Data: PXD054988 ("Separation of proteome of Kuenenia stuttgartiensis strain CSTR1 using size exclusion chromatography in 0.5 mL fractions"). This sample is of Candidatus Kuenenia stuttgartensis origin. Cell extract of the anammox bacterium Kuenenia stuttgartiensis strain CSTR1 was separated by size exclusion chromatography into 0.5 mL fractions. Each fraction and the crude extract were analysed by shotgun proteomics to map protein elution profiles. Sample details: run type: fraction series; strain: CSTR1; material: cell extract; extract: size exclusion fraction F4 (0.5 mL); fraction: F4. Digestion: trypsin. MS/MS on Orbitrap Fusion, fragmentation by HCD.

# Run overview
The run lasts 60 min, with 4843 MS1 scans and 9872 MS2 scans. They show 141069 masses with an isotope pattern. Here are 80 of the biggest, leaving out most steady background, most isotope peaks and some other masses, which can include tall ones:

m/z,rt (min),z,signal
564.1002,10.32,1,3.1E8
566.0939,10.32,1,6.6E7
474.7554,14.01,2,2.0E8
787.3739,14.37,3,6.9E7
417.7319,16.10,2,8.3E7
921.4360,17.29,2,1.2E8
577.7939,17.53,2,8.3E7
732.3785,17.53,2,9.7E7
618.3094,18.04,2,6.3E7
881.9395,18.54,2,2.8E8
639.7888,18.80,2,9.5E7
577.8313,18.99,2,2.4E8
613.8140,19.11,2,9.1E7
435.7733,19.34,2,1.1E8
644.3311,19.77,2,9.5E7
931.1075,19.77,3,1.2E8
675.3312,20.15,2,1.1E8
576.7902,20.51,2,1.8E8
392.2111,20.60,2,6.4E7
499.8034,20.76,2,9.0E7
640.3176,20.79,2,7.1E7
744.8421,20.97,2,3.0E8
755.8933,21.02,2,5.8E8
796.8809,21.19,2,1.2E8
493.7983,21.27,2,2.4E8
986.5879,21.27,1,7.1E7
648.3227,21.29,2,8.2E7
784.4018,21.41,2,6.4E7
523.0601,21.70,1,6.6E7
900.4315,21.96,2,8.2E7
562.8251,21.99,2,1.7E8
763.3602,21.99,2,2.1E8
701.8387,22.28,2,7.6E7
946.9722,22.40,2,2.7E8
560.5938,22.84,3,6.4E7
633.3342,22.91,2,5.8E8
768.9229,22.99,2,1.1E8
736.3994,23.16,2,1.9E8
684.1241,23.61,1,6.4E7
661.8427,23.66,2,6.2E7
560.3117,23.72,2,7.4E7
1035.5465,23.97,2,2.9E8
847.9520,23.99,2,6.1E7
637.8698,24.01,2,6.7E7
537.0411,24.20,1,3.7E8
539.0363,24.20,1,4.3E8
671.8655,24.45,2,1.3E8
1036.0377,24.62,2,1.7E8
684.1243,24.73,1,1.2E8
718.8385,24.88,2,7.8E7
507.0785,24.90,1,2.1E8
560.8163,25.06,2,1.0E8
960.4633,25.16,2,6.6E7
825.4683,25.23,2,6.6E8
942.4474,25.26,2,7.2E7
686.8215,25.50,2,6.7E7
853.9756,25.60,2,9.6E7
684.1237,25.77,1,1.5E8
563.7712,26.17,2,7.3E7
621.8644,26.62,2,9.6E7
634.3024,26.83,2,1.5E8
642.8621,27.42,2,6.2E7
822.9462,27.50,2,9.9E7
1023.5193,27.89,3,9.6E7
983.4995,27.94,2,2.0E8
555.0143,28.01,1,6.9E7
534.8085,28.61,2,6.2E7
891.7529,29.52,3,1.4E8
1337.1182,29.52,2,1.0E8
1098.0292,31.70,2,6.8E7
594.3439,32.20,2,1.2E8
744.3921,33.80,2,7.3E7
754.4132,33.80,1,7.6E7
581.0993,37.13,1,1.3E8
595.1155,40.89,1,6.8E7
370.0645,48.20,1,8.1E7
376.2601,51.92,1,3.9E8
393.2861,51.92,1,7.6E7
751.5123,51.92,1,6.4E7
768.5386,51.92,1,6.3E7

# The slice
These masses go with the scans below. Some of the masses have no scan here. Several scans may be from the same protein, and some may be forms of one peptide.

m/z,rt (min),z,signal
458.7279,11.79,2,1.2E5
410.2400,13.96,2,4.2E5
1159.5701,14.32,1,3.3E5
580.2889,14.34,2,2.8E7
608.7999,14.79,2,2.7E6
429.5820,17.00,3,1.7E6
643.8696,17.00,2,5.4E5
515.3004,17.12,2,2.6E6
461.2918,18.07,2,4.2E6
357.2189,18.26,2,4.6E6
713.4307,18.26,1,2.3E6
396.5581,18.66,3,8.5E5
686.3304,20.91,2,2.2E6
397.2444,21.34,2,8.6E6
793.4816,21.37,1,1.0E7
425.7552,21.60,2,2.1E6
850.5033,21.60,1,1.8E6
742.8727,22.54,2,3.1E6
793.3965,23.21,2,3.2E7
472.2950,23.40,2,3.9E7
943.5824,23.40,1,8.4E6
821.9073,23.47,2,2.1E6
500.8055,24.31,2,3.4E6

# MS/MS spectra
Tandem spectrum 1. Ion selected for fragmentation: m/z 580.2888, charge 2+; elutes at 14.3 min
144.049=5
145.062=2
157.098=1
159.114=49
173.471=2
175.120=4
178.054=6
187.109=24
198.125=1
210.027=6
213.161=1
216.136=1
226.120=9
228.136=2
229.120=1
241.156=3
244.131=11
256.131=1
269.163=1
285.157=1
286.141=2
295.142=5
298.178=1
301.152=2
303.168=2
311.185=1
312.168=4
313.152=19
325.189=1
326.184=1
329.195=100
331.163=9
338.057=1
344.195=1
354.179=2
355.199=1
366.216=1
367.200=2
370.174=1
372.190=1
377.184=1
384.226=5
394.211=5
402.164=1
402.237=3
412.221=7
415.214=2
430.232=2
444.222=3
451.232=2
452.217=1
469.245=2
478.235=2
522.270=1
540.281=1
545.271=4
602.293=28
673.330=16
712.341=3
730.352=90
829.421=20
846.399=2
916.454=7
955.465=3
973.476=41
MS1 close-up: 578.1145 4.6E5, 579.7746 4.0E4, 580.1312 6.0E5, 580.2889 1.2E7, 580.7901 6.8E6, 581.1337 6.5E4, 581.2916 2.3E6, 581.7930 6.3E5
ID: SVGSVGAGTDPGR
Est. probability: 99%
Other possibilities: none in contention
From: Large ribosomal subunit protein uL3 (rplC, A0A2C9CKH7, Kuenenia stuttgartiensis)
Fragment ions:
| m/z | ion |
|---|---|
| 175.12 | y1 |
| 329.20 | y3 |
| 444.22 | y4 |
| 545.27 | y5 |
| 602.29 | y6 |
| 673.33 | y7 |
| 730.35 | y8 |
| 829.42 | y9 |
| 415.21 | y9++ |
| 916.45 | y10 |
| 973.48 | y11 |
| 187.11 | b2 |
| 244.13 | b3 |
| 331.16 | b4 |
| 430.23 | b5 |
| 311.19 | y3-H2O |
| 312.17 | y3-NH3 |
| 712.34 | y8-H2O |
| 955.47 | y11-H2O |
| 478.24 | y11-H2O++ |
| 226.12 | b3-H2O |
| 313.15 | b4-H2O |
| 412.22 | b5-H2O |
| 469.25 | b6-H2O |
| 540.28 | b7-H2O |
| 159.11 | a2 |
| 216.14 | a3 |
| 303.17 | a4 |
| 402.24 | a5 |
| 145.06 | internal GS |
| 157.10 | internal VG |
| 228.14 | internal VGA |
| 285.16 | internal VGAG |
| 301.15 | internal GSVG |

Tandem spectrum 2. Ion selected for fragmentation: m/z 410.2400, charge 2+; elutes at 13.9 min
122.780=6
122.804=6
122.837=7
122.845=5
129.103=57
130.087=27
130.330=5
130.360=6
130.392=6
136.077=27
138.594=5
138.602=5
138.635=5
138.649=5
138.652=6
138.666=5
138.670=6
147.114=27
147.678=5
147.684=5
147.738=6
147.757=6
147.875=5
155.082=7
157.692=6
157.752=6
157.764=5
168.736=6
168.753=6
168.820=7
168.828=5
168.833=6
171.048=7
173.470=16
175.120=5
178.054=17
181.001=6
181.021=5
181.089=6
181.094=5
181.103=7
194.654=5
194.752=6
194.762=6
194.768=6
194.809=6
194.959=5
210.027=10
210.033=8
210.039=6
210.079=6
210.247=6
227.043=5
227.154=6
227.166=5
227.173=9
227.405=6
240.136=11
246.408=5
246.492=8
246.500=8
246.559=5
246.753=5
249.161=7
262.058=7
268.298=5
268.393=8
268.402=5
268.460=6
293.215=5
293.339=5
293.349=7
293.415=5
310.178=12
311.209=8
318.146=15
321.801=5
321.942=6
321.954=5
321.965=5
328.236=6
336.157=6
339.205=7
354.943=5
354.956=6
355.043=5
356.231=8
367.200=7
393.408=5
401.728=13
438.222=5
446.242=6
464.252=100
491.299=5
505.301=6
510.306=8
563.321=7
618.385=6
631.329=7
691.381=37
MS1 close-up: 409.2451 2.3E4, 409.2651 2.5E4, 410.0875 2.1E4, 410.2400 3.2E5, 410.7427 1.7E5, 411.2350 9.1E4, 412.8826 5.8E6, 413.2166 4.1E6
ID: KGAVPGYK
Est. probability: 99%
Other possibilities: none in contention
From: Large ribosomal subunit protein uL3 (rplC, A0A2C9CKH7, Kuenenia stuttgartiensis)
Fragment ions:
| m/z | ion |
|---|---|
| 147.11 | y1 |
| 310.18 | y2 |
| 367.20 | y3 |
| 464.25 | y4 |
| 563.32 | y5 |
| 691.38 | y7 |
| 356.23 | b4 |
| 510.31 | b6 |
| 129.10 | y1-H2O |
| 130.09 | y1-NH3 |
| 446.24 | y4-H2O |
| 240.14 | b3-NH3 |
| 339.21 | b4-NH3 |
| 328.24 | a4 |
| 401.73 | p-NH3++ |
| 318.15 | internal PGY |
| 136.08 | imm Y |

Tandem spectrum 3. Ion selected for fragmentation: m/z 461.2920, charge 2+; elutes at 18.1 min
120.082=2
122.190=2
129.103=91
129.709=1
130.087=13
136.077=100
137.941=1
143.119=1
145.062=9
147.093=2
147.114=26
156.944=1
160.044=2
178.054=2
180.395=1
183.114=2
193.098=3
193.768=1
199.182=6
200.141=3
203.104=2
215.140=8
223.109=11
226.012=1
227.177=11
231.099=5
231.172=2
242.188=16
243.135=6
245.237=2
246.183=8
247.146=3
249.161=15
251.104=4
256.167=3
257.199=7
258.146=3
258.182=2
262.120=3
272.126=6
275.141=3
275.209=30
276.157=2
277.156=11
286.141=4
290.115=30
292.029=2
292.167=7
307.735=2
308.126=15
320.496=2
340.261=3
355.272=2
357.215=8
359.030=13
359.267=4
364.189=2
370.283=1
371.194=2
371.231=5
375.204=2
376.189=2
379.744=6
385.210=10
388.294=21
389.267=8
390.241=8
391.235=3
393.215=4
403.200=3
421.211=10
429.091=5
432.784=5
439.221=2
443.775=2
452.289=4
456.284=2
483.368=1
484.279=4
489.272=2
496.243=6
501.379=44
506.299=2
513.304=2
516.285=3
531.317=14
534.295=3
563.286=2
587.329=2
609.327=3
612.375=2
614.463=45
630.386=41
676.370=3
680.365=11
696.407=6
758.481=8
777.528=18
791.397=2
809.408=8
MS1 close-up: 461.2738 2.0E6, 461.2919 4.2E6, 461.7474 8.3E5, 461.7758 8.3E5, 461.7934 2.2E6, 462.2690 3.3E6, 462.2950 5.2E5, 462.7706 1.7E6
ID: GSYLIIKK
Est. probability: 95%
Other possibilities: none in contention
From: Large ribosomal subunit protein uL3 (rplC, A0A2C9CKH7, Kuenenia stuttgartiensis)
Fragment ions:
| m/z | ion |
|---|---|
| 147.11 | y1 |
| 275.21 | y2 |
| 388.29 | y3 |
| 501.38 | y4 |
| 614.46 | y5 |
| 307.74 | y5++ |
| 777.53 | y6 |
| 389.27 | y6++ |
| 432.78 | y7++ |
| 145.06 | b2 |
| 308.13 | b3 |
| 421.21 | b4 |
| 534.30 | b5 |
| 129.10 | y1-H2O |
| 130.09 | y1-NH3 |
| 257.20 | y2-H2O |
| 258.18 | y2-NH3 |
| 370.28 | y3-H2O |
| 483.37 | y4-H2O |
| 290.12 | b3-H2O |
| 403.20 | b4-H2O |
| 516.29 | b5-H2O |
| 393.22 | a4 |
| 506.30 | a5 |
| 452.29 | p-H2O++ |
| 199.18 | internal LI-CO |
| 223.11 | internal SY-CO |
| 227.18 | internal LI |
| 242.19 | internal IK |
| 249.16 | internal YL-CO |
| 251.10 | internal SY |
| 277.16 | internal YL |
| 340.26 | internal LII |
| 355.27 | internal IIK |
| 364.19 | internal SYL |
| 390.24 | internal YLI |
| 136.08 | imm Y |
Probably co-isolated: IEALGYEK, charge 2, m/z 461.75; its peaks: b2 243.14, y2 276.16, y3 439.22, b5 484.28, y4 496.24, y5 609.33, y6 680.37, y7 809.41

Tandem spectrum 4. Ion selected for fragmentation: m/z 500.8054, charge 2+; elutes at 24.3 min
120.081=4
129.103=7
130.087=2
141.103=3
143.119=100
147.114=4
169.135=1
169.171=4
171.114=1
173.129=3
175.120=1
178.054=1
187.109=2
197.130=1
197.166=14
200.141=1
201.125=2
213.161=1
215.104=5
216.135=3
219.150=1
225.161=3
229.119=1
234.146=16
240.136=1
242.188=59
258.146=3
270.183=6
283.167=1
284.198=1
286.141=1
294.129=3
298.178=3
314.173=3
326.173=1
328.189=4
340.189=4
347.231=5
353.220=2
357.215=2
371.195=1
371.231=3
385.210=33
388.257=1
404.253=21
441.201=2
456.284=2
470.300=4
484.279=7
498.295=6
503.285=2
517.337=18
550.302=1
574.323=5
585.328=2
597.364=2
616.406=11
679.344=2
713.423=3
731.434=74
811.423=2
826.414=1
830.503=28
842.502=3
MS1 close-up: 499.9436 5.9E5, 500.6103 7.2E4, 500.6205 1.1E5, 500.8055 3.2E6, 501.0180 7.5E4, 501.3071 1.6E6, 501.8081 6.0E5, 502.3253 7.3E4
ID: (cam)-LVDVIGISK
Est. probability: 85%
Other possibilities: none in contention
From: Large ribosomal subunit protein uL3 (rplC, A0A2C9CKH7, Kuenenia stuttgartiensis)
Fragment ions:
| m/z | ion |
|---|---|
| 147.11 | y1 |
| 234.15 | y2 |
| 347.23 | y3 |
| 404.25 | y4 |
| 517.34 | y5 |
| 616.41 | y6 |
| 731.43 | y7 |
| 830.50 | y8 |
| 171.11 | b1 |
| 270.18 | b2 |
| 385.21 | b3 |
| 484.28 | b4 |
| 597.36 | b5 |
| 129.10 | y1-H2O |
| 130.09 | y1-NH3 |
| 216.14 | y2-H2O |
| 713.42 | y7-H2O |
| 143.12 | a1 |
| 242.19 | a2 |
| 357.22 | a3 |
| 456.28 | a4 |
| 173.13 | internal IS-CO |
| 187.11 | internal VD-CO |
| 201.13 | internal IS |
| 213.16 | internal VI |
| 215.10 | internal VD |
| 240.14 | internal GIS-H2O |
| 258.15 | internal GIS |
| 284.20 | internal IGI |
| 314.17 | internal VDV |
| 328.19 | internal DVI |
| 371.23 | internal IGIS |

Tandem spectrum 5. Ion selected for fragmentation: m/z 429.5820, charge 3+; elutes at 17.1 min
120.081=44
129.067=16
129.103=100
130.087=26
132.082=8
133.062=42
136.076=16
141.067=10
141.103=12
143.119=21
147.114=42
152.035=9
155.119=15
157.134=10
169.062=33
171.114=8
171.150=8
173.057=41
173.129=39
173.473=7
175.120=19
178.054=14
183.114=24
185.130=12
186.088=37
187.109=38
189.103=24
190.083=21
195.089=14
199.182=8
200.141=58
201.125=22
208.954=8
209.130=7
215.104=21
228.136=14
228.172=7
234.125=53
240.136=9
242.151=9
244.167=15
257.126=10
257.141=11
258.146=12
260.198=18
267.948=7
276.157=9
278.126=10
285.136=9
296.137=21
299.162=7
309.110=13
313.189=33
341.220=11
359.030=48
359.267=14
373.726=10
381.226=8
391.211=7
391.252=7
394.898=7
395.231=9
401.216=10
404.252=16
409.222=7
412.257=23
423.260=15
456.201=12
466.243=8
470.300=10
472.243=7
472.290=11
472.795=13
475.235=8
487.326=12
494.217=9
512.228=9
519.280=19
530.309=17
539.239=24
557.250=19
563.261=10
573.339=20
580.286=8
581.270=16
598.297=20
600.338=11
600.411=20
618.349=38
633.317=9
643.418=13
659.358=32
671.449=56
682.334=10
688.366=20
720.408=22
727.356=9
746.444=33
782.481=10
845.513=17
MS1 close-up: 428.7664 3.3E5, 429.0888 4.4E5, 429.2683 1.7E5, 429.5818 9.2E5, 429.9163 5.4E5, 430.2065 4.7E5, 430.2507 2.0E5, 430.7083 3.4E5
ID: NLDVVKVDKEK
Est. probability: 99%
Other possibilities: none in contention
From: Large ribosomal subunit protein uL3 (rplC, A0A2C9CKH7, Kuenenia stuttgartiensis)
Fragment ions:
| m/z | ion |
|---|---|
| 147.11 | y1 |
| 276.16 | y2 |
| 404.25 | y3 |
| 519.28 | y4 |
| 618.35 | y5 |
| 746.44 | y6 |
| 373.73 | y6++ |
| 845.51 | y7 |
| 423.26 | y7++ |
| 472.80 | y8++ |
| 530.31 | y9++ |
| 228.14 | b2 |
| 129.10 | y1-H2O |
| 130.09 | y1-NH3 |
| 258.15 | y2-H2O |
| 600.34 | y5-H2O |
| 200.14 | a2 |

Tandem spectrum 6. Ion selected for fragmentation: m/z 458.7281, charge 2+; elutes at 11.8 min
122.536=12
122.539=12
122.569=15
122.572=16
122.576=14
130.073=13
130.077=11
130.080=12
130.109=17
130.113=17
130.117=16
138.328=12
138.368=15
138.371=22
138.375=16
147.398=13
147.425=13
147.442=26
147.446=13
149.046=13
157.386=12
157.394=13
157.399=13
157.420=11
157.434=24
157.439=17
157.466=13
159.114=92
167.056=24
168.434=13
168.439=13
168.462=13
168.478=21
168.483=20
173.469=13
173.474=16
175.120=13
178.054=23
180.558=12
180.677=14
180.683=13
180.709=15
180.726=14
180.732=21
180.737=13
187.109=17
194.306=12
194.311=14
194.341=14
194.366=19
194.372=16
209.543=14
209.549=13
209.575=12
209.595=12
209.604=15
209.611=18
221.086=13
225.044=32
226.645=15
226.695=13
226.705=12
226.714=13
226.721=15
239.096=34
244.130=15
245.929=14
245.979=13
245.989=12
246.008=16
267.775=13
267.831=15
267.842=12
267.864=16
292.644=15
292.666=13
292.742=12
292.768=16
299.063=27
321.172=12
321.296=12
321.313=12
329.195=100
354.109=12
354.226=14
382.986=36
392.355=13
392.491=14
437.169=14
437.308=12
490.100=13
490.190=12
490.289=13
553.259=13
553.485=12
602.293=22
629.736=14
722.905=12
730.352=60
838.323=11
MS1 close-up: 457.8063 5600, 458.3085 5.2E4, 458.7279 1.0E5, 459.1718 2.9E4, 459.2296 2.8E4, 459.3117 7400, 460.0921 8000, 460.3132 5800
Compared with scan 1, the neutral mass is about 243.12 Da lighter. Recurring here: that scan's b2, b3, y1, y3, y6 and y8.
ID: SVGAGTDPGR
Est. probability: 95%
Other possibilities: none in contention
From: Large ribosomal subunit protein uL3 (rplC, A0A2C9CKH7, Kuenenia stuttgartiensis)
Fragment ions:
| m/z | ion |
|---|---|
| 175.12 | y1 |
| 329.20 | y3 |
| 602.29 | y6 |
| 730.35 | y8 |
| 187.11 | b2 |
| 244.13 | b3 |
| 292.64 | y6-H2O++ |
| 159.11 | a2 |

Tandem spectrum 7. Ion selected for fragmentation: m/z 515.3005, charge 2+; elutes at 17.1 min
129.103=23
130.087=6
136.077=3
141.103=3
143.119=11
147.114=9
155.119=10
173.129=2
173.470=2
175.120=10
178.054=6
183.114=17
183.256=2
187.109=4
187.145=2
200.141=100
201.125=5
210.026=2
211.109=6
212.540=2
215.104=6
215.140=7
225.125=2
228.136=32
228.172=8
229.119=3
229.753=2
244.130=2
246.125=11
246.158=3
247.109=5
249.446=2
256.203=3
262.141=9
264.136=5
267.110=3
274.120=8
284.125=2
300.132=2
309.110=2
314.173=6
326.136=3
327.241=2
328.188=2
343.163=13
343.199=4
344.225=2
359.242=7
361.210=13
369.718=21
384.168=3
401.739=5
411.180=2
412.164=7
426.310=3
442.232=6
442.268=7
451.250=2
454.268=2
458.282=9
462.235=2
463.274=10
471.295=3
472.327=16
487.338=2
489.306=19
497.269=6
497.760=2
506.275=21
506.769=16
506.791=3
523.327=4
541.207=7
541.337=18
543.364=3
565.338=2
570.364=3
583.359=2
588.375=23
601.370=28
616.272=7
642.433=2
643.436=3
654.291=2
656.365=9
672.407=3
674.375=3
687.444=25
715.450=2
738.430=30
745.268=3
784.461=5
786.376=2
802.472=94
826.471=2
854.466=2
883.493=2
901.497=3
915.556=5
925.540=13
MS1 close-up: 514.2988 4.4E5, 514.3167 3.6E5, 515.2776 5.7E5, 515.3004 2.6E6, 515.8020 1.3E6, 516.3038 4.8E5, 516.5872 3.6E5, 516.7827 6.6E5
Against scan 5, the neutral mass is about 257.14 Da lighter. The peaks in common include that scan's b2 and y1. Shifted by that mass, divided by the ion's charge: that scan's y4 to 262.14 (y2 here), y5 to 361.21 (y3 here), y6 to 489.31 (y4 here), y7 to 588.38 (y5 here), y8++ to 344.23 (y6++ here).
ID: NLDVVKVDK
Est. probability: 99%
Other possibilities: none in contention
From: Large ribosomal subunit protein uL3 (rplC, A0A2C9CKH7, Kuenenia stuttgartiensis)
Fragment ions:
| m/z | ion |
|---|---|
| 147.11 | y1 |
| 262.14 | y2 |
| 361.21 | y3 |
| 489.31 | y4 |
| 588.38 | y5 |
| 687.44 | y6 |
| 344.23 | y6++ |
| 802.47 | y7 |
| 401.74 | y7++ |
| 915.56 | y8 |
| 458.28 | y8++ |
| 228.14 | b2 |
| 343.16 | b3 |
| 442.23 | b4 |
| 883.49 | b8 |
| 129.10 | y1-H2O |
| 130.09 | y1-NH3 |
| 244.13 | y2-H2O |
| 343.20 | y3-H2O |
| 471.30 | y4-H2O |
| 570.36 | y5-H2O |
| 784.46 | y7-H2O |
| 211.11 | b2-NH3 |
| 326.14 | b3-NH3 |
| 200.14 | a2 |
| 506.79 | p-NH3++ |
| 187.11 | internal DV-CO |
| 201.13 | internal LD-CO |
| 215.10 | internal DV |
| 228.17 | internal VK |
| 229.12 | internal LD |
| 314.17 | internal DVV |
| 327.24 | internal VVK |
| 328.19 | internal LDV |
| 426.31 | internal VVKV |
| 442.27 | internal DVVK |

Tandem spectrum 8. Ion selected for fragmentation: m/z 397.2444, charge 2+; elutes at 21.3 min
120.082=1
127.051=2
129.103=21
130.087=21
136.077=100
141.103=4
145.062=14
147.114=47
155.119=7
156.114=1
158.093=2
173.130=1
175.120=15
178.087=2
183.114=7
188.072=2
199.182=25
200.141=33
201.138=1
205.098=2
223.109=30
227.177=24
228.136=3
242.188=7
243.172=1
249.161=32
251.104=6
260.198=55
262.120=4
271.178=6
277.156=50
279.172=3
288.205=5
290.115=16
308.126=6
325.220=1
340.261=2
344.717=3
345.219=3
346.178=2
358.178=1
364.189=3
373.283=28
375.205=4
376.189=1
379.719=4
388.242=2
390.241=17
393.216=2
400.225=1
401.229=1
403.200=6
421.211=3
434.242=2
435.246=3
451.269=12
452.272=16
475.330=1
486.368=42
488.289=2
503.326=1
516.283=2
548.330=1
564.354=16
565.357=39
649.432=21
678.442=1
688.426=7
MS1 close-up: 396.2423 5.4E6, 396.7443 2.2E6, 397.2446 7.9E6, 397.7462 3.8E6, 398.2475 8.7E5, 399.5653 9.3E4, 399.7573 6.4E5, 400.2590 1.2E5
Against scan 3, the neutral mass is about 128.10 Da lighter. The peaks in common include scan 3's b2, b3, b4 and y1. Moved by the same mass, divided by the ion's charge: that scan's y3 to 260.20 (y2 here), y4 to 373.28 (y3 here), y5 to 486.37 (y4 here), y6 to 649.43 (y5 here), y6++ to 325.22 (y5++ here).
ID: GSYLIIK
Est. probability: 99%
Other possibilities: none in contention
From: Large ribosomal subunit protein uL3 (rplC, A0A2C9CKH7, Kuenenia stuttgartiensis)
Fragment ions:
| m/z | ion |
|---|---|
| 147.11 | y1 |
| 260.20 | y2 |
| 373.28 | y3 |
| 486.37 | y4 |
| 649.43 | y5 |
| 325.22 | y5++ |
| 145.06 | b2 |
| 308.13 | b3 |
| 421.21 | b4 |
| 129.10 | y1-H2O |
| 130.09 | y1-NH3 |
| 242.19 | y2-H2O |
| 243.17 | y2-NH3 |
| 127.05 | b2-H2O |
| 290.12 | b3-H2O |
| 403.20 | b4-H2O |
| 516.28 | b5-H2O |
| 393.22 | a4 |
| 388.24 | p-H2O++ |
| 199.18 | internal LI-CO |
| 223.11 | internal SY-CO |
| 227.18 | internal LI |
| 249.16 | internal YL-CO |
| 251.10 | internal SY |
| 277.16 | internal YL |
| 340.26 | internal LII |
| 346.18 | internal SYL-H2O |
| 364.19 | internal SYL |
| 390.24 | internal YLI |
| 503.33 | internal YLII |
| 136.08 | imm Y |

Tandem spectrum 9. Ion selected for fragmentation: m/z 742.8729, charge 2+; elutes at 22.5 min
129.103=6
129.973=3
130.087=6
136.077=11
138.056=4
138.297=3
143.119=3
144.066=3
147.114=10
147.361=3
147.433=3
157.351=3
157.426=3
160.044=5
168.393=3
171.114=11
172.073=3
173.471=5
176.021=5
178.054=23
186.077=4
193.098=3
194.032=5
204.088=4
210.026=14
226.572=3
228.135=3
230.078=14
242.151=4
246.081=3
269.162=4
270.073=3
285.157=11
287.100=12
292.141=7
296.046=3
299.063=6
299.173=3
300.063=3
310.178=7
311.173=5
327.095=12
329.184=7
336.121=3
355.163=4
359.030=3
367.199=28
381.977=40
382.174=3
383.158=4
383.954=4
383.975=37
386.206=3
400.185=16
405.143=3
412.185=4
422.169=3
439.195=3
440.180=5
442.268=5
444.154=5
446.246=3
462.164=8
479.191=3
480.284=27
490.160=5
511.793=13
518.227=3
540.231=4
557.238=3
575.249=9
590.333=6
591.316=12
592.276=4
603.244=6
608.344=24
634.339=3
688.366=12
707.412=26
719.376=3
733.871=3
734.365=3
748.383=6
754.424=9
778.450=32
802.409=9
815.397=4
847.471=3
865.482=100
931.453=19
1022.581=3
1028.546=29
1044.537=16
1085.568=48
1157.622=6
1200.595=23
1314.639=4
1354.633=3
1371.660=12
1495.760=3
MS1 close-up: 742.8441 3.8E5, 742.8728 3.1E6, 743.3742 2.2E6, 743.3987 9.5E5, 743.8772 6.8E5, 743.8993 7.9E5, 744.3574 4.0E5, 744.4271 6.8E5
ID: LGNDGYSAVQLGYK
Est. probability: 99%
Other possibilities: none in contention
From: Large ribosomal subunit protein uL3 (rplC, A0A2C9CKH7, Kuenenia stuttgartiensis)
Fragment ions:
| m/z | ion |
|---|---|
| 147.11 | y1 |
| 310.18 | y2 |
| 367.20 | y3 |
| 480.28 | y4 |
| 608.34 | y5 |
| 707.41 | y6 |
| 778.45 | y7 |
| 865.48 | y8 |
| 1028.55 | y9 |
| 1085.57 | y10 |
| 1200.60 | y11 |
| 1314.64 | y12 |
| 1371.66 | y13 |
| 171.11 | b2 |
| 285.16 | b3 |
| 400.19 | b4 |
| 129.10 | y1-H2O |
| 130.09 | y1-NH3 |
| 591.32 | y5-NH3 |
| 847.47 | y8-H2O |
| 1354.63 | y13-NH3 |
| 382.17 | b4-H2O |
| 383.16 | b4-NH3 |
| 439.20 | b5-H2O |
| 440.18 | b5-NH3 |
| 603.24 | b6-NH3 |
| 143.12 | a2 |
| 733.87 | p-H2O++ |
| 734.37 | p-NH3++ |
| 172.07 | internal GN |
| 228.14 | internal VQ |
| 230.08 | internal ND |
| 242.15 | internal QL |
| 287.10 | internal GND |
| 299.17 | internal AVQ |
| 336.12 | internal DGY |
| 386.21 | internal SAVQ |
| 136.08 | imm Y |

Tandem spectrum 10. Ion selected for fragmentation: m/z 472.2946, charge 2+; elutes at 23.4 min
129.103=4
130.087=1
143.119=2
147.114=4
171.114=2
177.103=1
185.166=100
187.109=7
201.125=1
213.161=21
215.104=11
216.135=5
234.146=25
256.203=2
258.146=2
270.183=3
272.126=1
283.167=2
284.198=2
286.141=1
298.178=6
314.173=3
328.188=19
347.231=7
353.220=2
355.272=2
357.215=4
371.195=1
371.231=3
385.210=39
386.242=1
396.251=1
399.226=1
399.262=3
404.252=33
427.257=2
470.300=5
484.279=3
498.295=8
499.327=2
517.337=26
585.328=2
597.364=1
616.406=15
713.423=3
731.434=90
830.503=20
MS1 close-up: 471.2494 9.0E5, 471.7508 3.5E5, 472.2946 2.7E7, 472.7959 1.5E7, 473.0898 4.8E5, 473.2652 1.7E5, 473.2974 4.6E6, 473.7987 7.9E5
Compared with scan 4, this peptide measures about 57.02 Da lighter. Recurring here: scan 4's y1, y2, y3, y4, y5, y6, y7 and y8. Moved by the same mass: scan 4's b2 to 213.16, b3 to 328.19, b4 to 427.26.
ID: LVDVIGISK
Est. probability: 99%
Other possibilities: none in contention
From: Large ribosomal subunit protein uL3 (rplC, A0A2C9CKH7, Kuenenia stuttgartiensis)
Fragment ions:
| m/z | ion |
|---|---|
| 147.11 | y1 |
| 234.15 | y2 |
| 347.23 | y3 |
| 404.25 | y4 |
| 517.34 | y5 |
| 616.41 | y6 |
| 731.43 | y7 |
| 830.50 | y8 |
| 213.16 | b2 |
| 328.19 | b3 |
| 427.26 | b4 |
| 597.36 | b6 |
| 129.10 | y1-H2O |
| 130.09 | y1-NH3 |
| 216.14 | y2-H2O |
| 386.24 | y4-H2O |
| 499.33 | y5-H2O |
| 713.42 | y7-H2O |
| 357.22 | y7-H2O++ |
| 185.17 | a2 |
| 399.26 | a4 |
| 143.12 | internal IG-CO |
| 171.11 | internal IG |
| 187.11 | internal VD-CO |
| 201.13 | internal IS |
| 215.10 | internal VD |
| 258.15 | internal GIS |
| 270.18 | internal VIG |
| 284.20 | internal IGI |
| 314.17 | internal VDV |
| 371.23 | internal IGIS |
| 385.21 | internal DVIG |

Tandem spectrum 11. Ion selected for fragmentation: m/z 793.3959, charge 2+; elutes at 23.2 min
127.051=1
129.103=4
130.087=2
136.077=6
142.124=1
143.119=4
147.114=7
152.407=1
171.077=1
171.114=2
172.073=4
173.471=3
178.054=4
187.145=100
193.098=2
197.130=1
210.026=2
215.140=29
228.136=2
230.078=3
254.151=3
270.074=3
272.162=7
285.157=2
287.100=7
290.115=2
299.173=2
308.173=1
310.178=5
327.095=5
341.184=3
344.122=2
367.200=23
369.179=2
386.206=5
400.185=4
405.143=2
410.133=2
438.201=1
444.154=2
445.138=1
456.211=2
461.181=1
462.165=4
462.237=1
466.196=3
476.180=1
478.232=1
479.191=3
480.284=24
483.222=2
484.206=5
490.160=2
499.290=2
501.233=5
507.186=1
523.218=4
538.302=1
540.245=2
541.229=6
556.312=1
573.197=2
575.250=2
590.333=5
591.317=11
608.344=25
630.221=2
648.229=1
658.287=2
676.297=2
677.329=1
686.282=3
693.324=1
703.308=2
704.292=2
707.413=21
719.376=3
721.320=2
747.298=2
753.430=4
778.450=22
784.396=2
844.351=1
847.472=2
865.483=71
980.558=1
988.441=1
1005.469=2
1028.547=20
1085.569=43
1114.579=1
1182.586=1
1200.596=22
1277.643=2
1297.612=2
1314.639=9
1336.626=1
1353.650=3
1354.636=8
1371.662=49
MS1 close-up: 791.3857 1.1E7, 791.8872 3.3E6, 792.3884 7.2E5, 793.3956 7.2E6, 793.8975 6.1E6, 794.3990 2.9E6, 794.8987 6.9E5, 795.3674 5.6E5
Relative to scan 9, this peptide measures about 101.05 Da heavier. The peaks in common include scan 9's y6, y7, y8, y9, y10, y11, y12 and y13. Moved by the same mass: that scan's b2 to 272.16 (b3 here), b3 to 386.21 (b4 here), b4 to 501.23 (b5 here).
ID: TLGNDGYSAVQLGYK
Est. probability: 99%
Other possibilities: none in contention
From: Large ribosomal subunit protein uL3 (rplC, A0A2C9CKH7, Kuenenia stuttgartiensis)
Fragment ions:
| m/z | ion |
|---|---|
| 147.11 | y1 |
| 310.18 | y2 |
| 367.20 | y3 |
| 480.28 | y4 |
| 608.34 | y5 |
| 707.41 | y6 |
| 778.45 | y7 |
| 865.48 | y8 |
| 1028.55 | y9 |
| 1085.57 | y10 |
| 1200.60 | y11 |
| 1314.64 | y12 |
| 1371.66 | y13 |
| 215.14 | b2 |
| 272.16 | b3 |
| 386.21 | b4 |
| 501.23 | b5 |
| 721.32 | b7 |
| 129.10 | y1-H2O |
| 130.09 | y1-NH3 |
| 591.32 | y5-NH3 |
| 847.47 | y8-H2O |
| 1182.59 | y11-H2O |
| 1297.61 | y12-NH3 |
| 1353.65 | y13-H2O |
| 1354.64 | y13-NH3 |
| 677.33 | y13-H2O++ |
| 197.13 | b2-H2O |
| 254.15 | b3-H2O |
| 369.18 | b4-NH3 |
| 483.22 | b5-H2O |
| 484.21 | b5-NH3 |
| 540.25 | b6-H2O |
| 541.23 | b6-NH3 |
| 703.31 | b7-H2O |
| 704.29 | b7-NH3 |
| 187.15 | a2 |
| 693.32 | a7 |
| 784.40 | p-H2O++ |
| 143.12 | internal LG-CO |
| 171.11 | internal LG |
| 172.07 | internal GN |
| 228.14 | internal VQ |
| 230.08 | internal ND |
| 285.16 | internal LGN |
| 287.10 | internal GND |
| 299.17 | internal AVQ |
| 344.12 | internal GNDG |
| 400.19 | internal LGND |
| 462.24 | internal QLGY |
| 136.08 | imm Y |

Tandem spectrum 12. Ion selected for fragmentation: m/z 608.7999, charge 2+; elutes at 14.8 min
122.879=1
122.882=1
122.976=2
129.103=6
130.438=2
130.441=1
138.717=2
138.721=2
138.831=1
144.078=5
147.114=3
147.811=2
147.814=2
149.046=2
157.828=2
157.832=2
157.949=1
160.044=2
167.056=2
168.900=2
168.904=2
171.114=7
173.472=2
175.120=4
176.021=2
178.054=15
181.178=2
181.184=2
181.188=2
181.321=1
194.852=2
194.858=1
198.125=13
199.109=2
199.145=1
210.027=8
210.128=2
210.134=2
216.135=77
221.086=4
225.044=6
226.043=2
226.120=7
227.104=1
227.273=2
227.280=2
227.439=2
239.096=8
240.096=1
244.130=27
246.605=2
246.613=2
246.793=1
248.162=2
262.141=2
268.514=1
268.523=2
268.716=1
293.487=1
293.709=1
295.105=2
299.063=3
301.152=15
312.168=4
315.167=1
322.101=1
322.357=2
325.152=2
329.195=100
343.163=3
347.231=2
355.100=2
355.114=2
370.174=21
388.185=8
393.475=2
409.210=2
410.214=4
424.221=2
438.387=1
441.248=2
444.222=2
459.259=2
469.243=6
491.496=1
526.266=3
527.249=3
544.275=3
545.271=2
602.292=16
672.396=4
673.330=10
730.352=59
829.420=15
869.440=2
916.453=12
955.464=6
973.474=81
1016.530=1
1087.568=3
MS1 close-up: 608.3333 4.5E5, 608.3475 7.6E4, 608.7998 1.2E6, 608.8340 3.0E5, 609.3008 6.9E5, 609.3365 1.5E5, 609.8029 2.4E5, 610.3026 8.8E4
Relative to scan 1, this peptide measures about 57.02 Da heavier. The peaks in common include scan 1's y4, y5, y6, y7, y8, y9, y10 and y11. Shifted by that mass: scan 1's b2 to 244.13, b3 to 301.15, b4 to 388.19.
ID: (cam)-SVGSVGAGTDPGR
Est. probability: 60%
Other possibilities: none in contention
From: Large ribosomal subunit protein uL3 (rplC, A0A2C9CKH7, Kuenenia stuttgartiensis), if the peptide is right
Fragment ions:
| m/z | ion |
|---|---|
| 175.12 | y1 |
| 329.20 | y3 |
| 444.22 | y4 |
| 545.27 | y5 |
| 602.29 | y6 |
| 673.33 | y7 |
| 730.35 | y8 |
| 829.42 | y9 |
| 916.45 | y10 |
| 973.47 | y11 |
| 244.13 | b2 |
| 301.15 | b3 |
| 388.19 | b4 |
| 544.28 | b6 |
| 312.17 | y3-NH3 |
| 955.46 | y11-H2O |
| 226.12 | b2-H2O |
| 370.17 | b4-H2O |
| 469.24 | b5-H2O |
| 526.27 | b6-H2O |
| 216.14 | a2 |
| 315.17 | internal SVGA |

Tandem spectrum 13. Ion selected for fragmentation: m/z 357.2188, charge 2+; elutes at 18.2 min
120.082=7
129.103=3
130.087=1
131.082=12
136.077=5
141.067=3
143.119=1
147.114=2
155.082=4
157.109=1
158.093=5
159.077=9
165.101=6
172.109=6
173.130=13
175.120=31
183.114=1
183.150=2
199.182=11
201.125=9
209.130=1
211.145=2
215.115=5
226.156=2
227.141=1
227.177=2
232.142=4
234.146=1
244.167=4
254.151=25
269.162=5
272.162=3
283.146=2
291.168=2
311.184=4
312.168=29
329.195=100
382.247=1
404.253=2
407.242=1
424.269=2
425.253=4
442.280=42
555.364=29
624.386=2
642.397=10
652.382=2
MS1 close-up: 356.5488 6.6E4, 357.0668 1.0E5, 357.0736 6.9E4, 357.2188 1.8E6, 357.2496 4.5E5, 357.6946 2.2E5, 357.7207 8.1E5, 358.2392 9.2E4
ID: ASLLPGR
Est. probability: 99%
Other possibilities: none in contention
From: Large ribosomal subunit protein uL3 (rplC, A0A2C9CKH7, Kuenenia stuttgartiensis)
Fragment ions:
| m/z | ion |
|---|---|
| 175.12 | y1 |
| 232.14 | y2 |
| 329.20 | y3 |
| 442.28 | y4 |
| 555.36 | y5 |
| 642.40 | y6 |
| 159.08 | b2 |
| 272.16 | b3 |
| 157.11 | y1-H2O |
| 158.09 | y1-NH3 |
| 215.12 | y2-NH3 |
| 311.18 | y3-H2O |
| 312.17 | y3-NH3 |
| 424.27 | y4-H2O |
| 425.25 | y4-NH3 |
| 624.39 | y6-H2O |
| 141.07 | b2-H2O |
| 254.15 | b3-H2O |
| 131.08 | a2 |
| 244.17 | a3 |
| 155.08 | internal PG |
| 173.13 | internal SL-CO |
| 183.11 | internal SL-H2O |
| 183.15 | internal LP-CO |
| 199.18 | internal LL-CO |
| 201.13 | internal SL |
| 211.15 | internal LP |
| 227.18 | internal LL |

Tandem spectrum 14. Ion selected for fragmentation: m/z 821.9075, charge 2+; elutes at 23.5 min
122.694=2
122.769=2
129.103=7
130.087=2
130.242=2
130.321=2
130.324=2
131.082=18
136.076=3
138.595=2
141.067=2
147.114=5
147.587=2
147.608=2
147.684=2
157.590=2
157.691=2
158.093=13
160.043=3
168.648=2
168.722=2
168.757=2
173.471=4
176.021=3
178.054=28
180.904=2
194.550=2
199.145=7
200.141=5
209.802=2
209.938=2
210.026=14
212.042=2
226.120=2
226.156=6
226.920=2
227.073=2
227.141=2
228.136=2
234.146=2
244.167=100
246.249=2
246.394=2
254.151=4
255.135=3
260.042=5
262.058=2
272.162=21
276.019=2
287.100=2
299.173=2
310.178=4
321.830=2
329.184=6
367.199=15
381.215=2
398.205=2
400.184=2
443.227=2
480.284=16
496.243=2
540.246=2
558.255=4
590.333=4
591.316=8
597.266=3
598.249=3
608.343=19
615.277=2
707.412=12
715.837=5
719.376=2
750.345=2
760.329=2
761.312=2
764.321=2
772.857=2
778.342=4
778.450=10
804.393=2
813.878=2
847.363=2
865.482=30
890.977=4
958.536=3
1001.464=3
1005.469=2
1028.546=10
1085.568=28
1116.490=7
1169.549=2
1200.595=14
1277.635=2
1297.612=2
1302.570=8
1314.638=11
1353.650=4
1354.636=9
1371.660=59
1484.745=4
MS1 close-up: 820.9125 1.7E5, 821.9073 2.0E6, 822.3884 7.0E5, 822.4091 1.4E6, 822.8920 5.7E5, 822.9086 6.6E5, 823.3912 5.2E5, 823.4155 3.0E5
ID: unidentified

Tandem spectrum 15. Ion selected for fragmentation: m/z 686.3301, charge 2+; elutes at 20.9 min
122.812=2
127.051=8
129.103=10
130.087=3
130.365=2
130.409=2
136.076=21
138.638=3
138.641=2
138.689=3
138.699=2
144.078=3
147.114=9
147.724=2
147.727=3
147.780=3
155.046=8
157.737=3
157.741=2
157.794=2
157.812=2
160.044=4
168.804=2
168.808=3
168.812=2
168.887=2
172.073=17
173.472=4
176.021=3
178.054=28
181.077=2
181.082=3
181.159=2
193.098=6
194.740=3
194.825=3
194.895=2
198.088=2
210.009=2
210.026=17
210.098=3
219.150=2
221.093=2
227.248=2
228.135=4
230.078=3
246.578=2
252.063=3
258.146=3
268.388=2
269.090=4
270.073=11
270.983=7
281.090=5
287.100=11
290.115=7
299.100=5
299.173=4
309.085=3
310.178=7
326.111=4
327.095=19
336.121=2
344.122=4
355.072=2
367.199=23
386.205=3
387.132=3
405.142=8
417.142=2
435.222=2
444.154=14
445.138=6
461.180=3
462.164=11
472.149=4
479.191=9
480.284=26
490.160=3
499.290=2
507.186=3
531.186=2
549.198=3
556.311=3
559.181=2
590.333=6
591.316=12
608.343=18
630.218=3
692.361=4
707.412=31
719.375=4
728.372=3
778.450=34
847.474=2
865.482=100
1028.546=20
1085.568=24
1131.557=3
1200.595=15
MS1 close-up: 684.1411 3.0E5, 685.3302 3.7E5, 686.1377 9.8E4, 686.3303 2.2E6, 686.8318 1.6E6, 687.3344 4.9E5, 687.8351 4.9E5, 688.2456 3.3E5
Against scan 9, this peptide measures about 113.09 Da lighter. Recurring here: scan 9's y4, y5, y6, y7, y8, y9, y10 and y11. Shifted by that mass: that scan's b3 to 172.07 (b2 here), b4 to 287.10 (b3 here).
ID: GNDGYSAVQLGYK
Est. probability: 99%
Other possibilities: none in contention
From: Large ribosomal subunit protein uL3 (rplC, A0A2C9CKH7, Kuenenia stuttgartiensis)
Fragment ions:
| m/z | ion |
|---|---|
| 147.11 | y1 |
| 310.18 | y2 |
| 367.20 | y3 |
| 480.28 | y4 |
| 608.34 | y5 |
| 707.41 | y6 |
| 778.45 | y7 |
| 865.48 | y8 |
| 1028.55 | y9 |
| 1085.57 | y10 |
| 1200.60 | y11 |
| 172.07 | b2 |
| 287.10 | b3 |
| 344.12 | b4 |
| 507.19 | b5 |
| 129.10 | y1-H2O |
| 130.09 | y1-NH3 |
| 591.32 | y5-NH3 |
| 847.47 | y8-H2O |
| 155.05 | b2-NH3 |
| 269.09 | b3-H2O |
| 270.07 | b3-NH3 |
| 326.11 | b4-H2O |
| 327.10 | b4-NH3 |
| 490.16 | b5-NH3 |
| 144.08 | a2 |
| 479.19 | a5 |
| 193.10 | internal GY-CO |
| 221.09 | internal GY |
| 228.14 | internal VQ |
| 230.08 | internal ND |
| 258.15 | internal SAV |
| 299.17 | internal AVQ |
| 336.12 | internal DGY |
| 386.21 | internal SAVQ |
| 136.08 | imm Y |

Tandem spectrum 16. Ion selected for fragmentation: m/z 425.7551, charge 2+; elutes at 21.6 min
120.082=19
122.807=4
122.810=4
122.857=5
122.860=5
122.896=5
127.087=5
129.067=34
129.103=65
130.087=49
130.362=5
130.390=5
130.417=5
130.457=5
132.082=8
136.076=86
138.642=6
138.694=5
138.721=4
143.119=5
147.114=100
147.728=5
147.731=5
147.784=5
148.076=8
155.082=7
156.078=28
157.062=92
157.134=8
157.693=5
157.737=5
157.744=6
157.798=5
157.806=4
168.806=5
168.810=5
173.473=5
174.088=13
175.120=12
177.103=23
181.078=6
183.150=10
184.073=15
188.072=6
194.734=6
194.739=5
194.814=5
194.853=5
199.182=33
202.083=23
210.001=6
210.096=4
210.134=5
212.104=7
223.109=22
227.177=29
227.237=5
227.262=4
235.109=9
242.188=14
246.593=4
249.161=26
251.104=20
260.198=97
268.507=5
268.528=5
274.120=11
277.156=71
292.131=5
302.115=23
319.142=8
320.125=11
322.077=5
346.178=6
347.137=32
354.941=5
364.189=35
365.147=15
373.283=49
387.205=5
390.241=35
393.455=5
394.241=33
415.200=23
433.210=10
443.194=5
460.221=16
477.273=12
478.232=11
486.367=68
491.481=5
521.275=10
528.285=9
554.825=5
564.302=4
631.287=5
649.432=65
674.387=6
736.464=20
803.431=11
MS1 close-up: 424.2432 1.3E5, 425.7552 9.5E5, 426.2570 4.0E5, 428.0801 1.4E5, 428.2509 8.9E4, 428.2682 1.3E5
Compared with scan 8, this peptide measures about 57.02 Da heavier. Recurring here: that scan's y1, y2, y3, y4 and y5. Moved by the same mass: scan 8's b2 to 202.08, b3 to 365.15, b4 to 478.23.
ID: (cam)-GSYLIIK
Est. probability: 85%
Other possibilities: none in contention
From: Large ribosomal subunit protein uL3 (rplC, A0A2C9CKH7, Kuenenia stuttgartiensis)
Fragment ions:
| m/z | ion |
|---|---|
| 147.11 | y1 |
| 260.20 | y2 |
| 373.28 | y3 |
| 486.37 | y4 |
| 649.43 | y5 |
| 736.46 | y6 |
| 202.08 | b2 |
| 365.15 | b3 |
| 478.23 | b4 |
| 129.10 | y1-H2O |
| 130.09 | y1-NH3 |
| 242.19 | y2-H2O |
| 184.07 | b2-H2O |
| 347.14 | b3-H2O |
| 460.22 | b4-H2O |
| 174.09 | a2 |
| 346.18 | internal SYL-H2O |
| 364.19 | internal SYL |
| 390.24 | internal YLI |
| 477.27 | internal SYLI |
| 136.08 | imm Y |

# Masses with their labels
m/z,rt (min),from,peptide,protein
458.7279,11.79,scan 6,SVGAGTDPGR,rplC
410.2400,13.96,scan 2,KGAVPGYK,rplC
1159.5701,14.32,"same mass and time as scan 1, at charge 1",SVGSVGAGTDPGR,rplC
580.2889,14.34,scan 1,SVGSVGAGTDPGR,rplC
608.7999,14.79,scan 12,(cam)-SVGSVGAGTDPGR (uncertain),"rplC, if the peptide is right"
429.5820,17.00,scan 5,NLDVVKVDKEK,rplC
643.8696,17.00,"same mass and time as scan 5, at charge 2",NLDVVKVDKEK,rplC
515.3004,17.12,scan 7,NLDVVKVDK,rplC
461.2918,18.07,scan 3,GSYLIIKK,rplC
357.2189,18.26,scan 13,ASLLPGR,rplC
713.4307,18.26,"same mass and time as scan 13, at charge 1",ASLLPGR,rplC
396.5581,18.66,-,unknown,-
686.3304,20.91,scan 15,GNDGYSAVQLGYK,rplC
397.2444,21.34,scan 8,GSYLIIK,rplC
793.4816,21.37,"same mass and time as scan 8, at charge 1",GSYLIIK,rplC
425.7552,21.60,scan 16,(cam)-GSYLIIK,rplC
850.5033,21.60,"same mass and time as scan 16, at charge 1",(cam)-GSYLIIK,rplC
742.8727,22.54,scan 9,LGNDGYSAVQLGYK,rplC
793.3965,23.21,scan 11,TLGNDGYSAVQLGYK,rplC
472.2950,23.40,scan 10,LVDVIGISK,rplC
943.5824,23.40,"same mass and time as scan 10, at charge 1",LVDVIGISK,rplC
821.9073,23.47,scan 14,unknown,-
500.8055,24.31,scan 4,(cam)-LVDVIGISK,rplC

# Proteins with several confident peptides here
- Scans 1, 2, 3, 4, 5, 6, 7, 8, 9, 10, 11, 13, 15 and 16: 12 peptides of Large ribosomal subunit protein uL3 (rplC, A0A2C9CKH7, Kuenenia stuttgartiensis). These scans cover residues 40-54, 72-78, 107-115, 142-154, 174-184 and 190-205 of its 207 residues. Scan 12 may belong here too.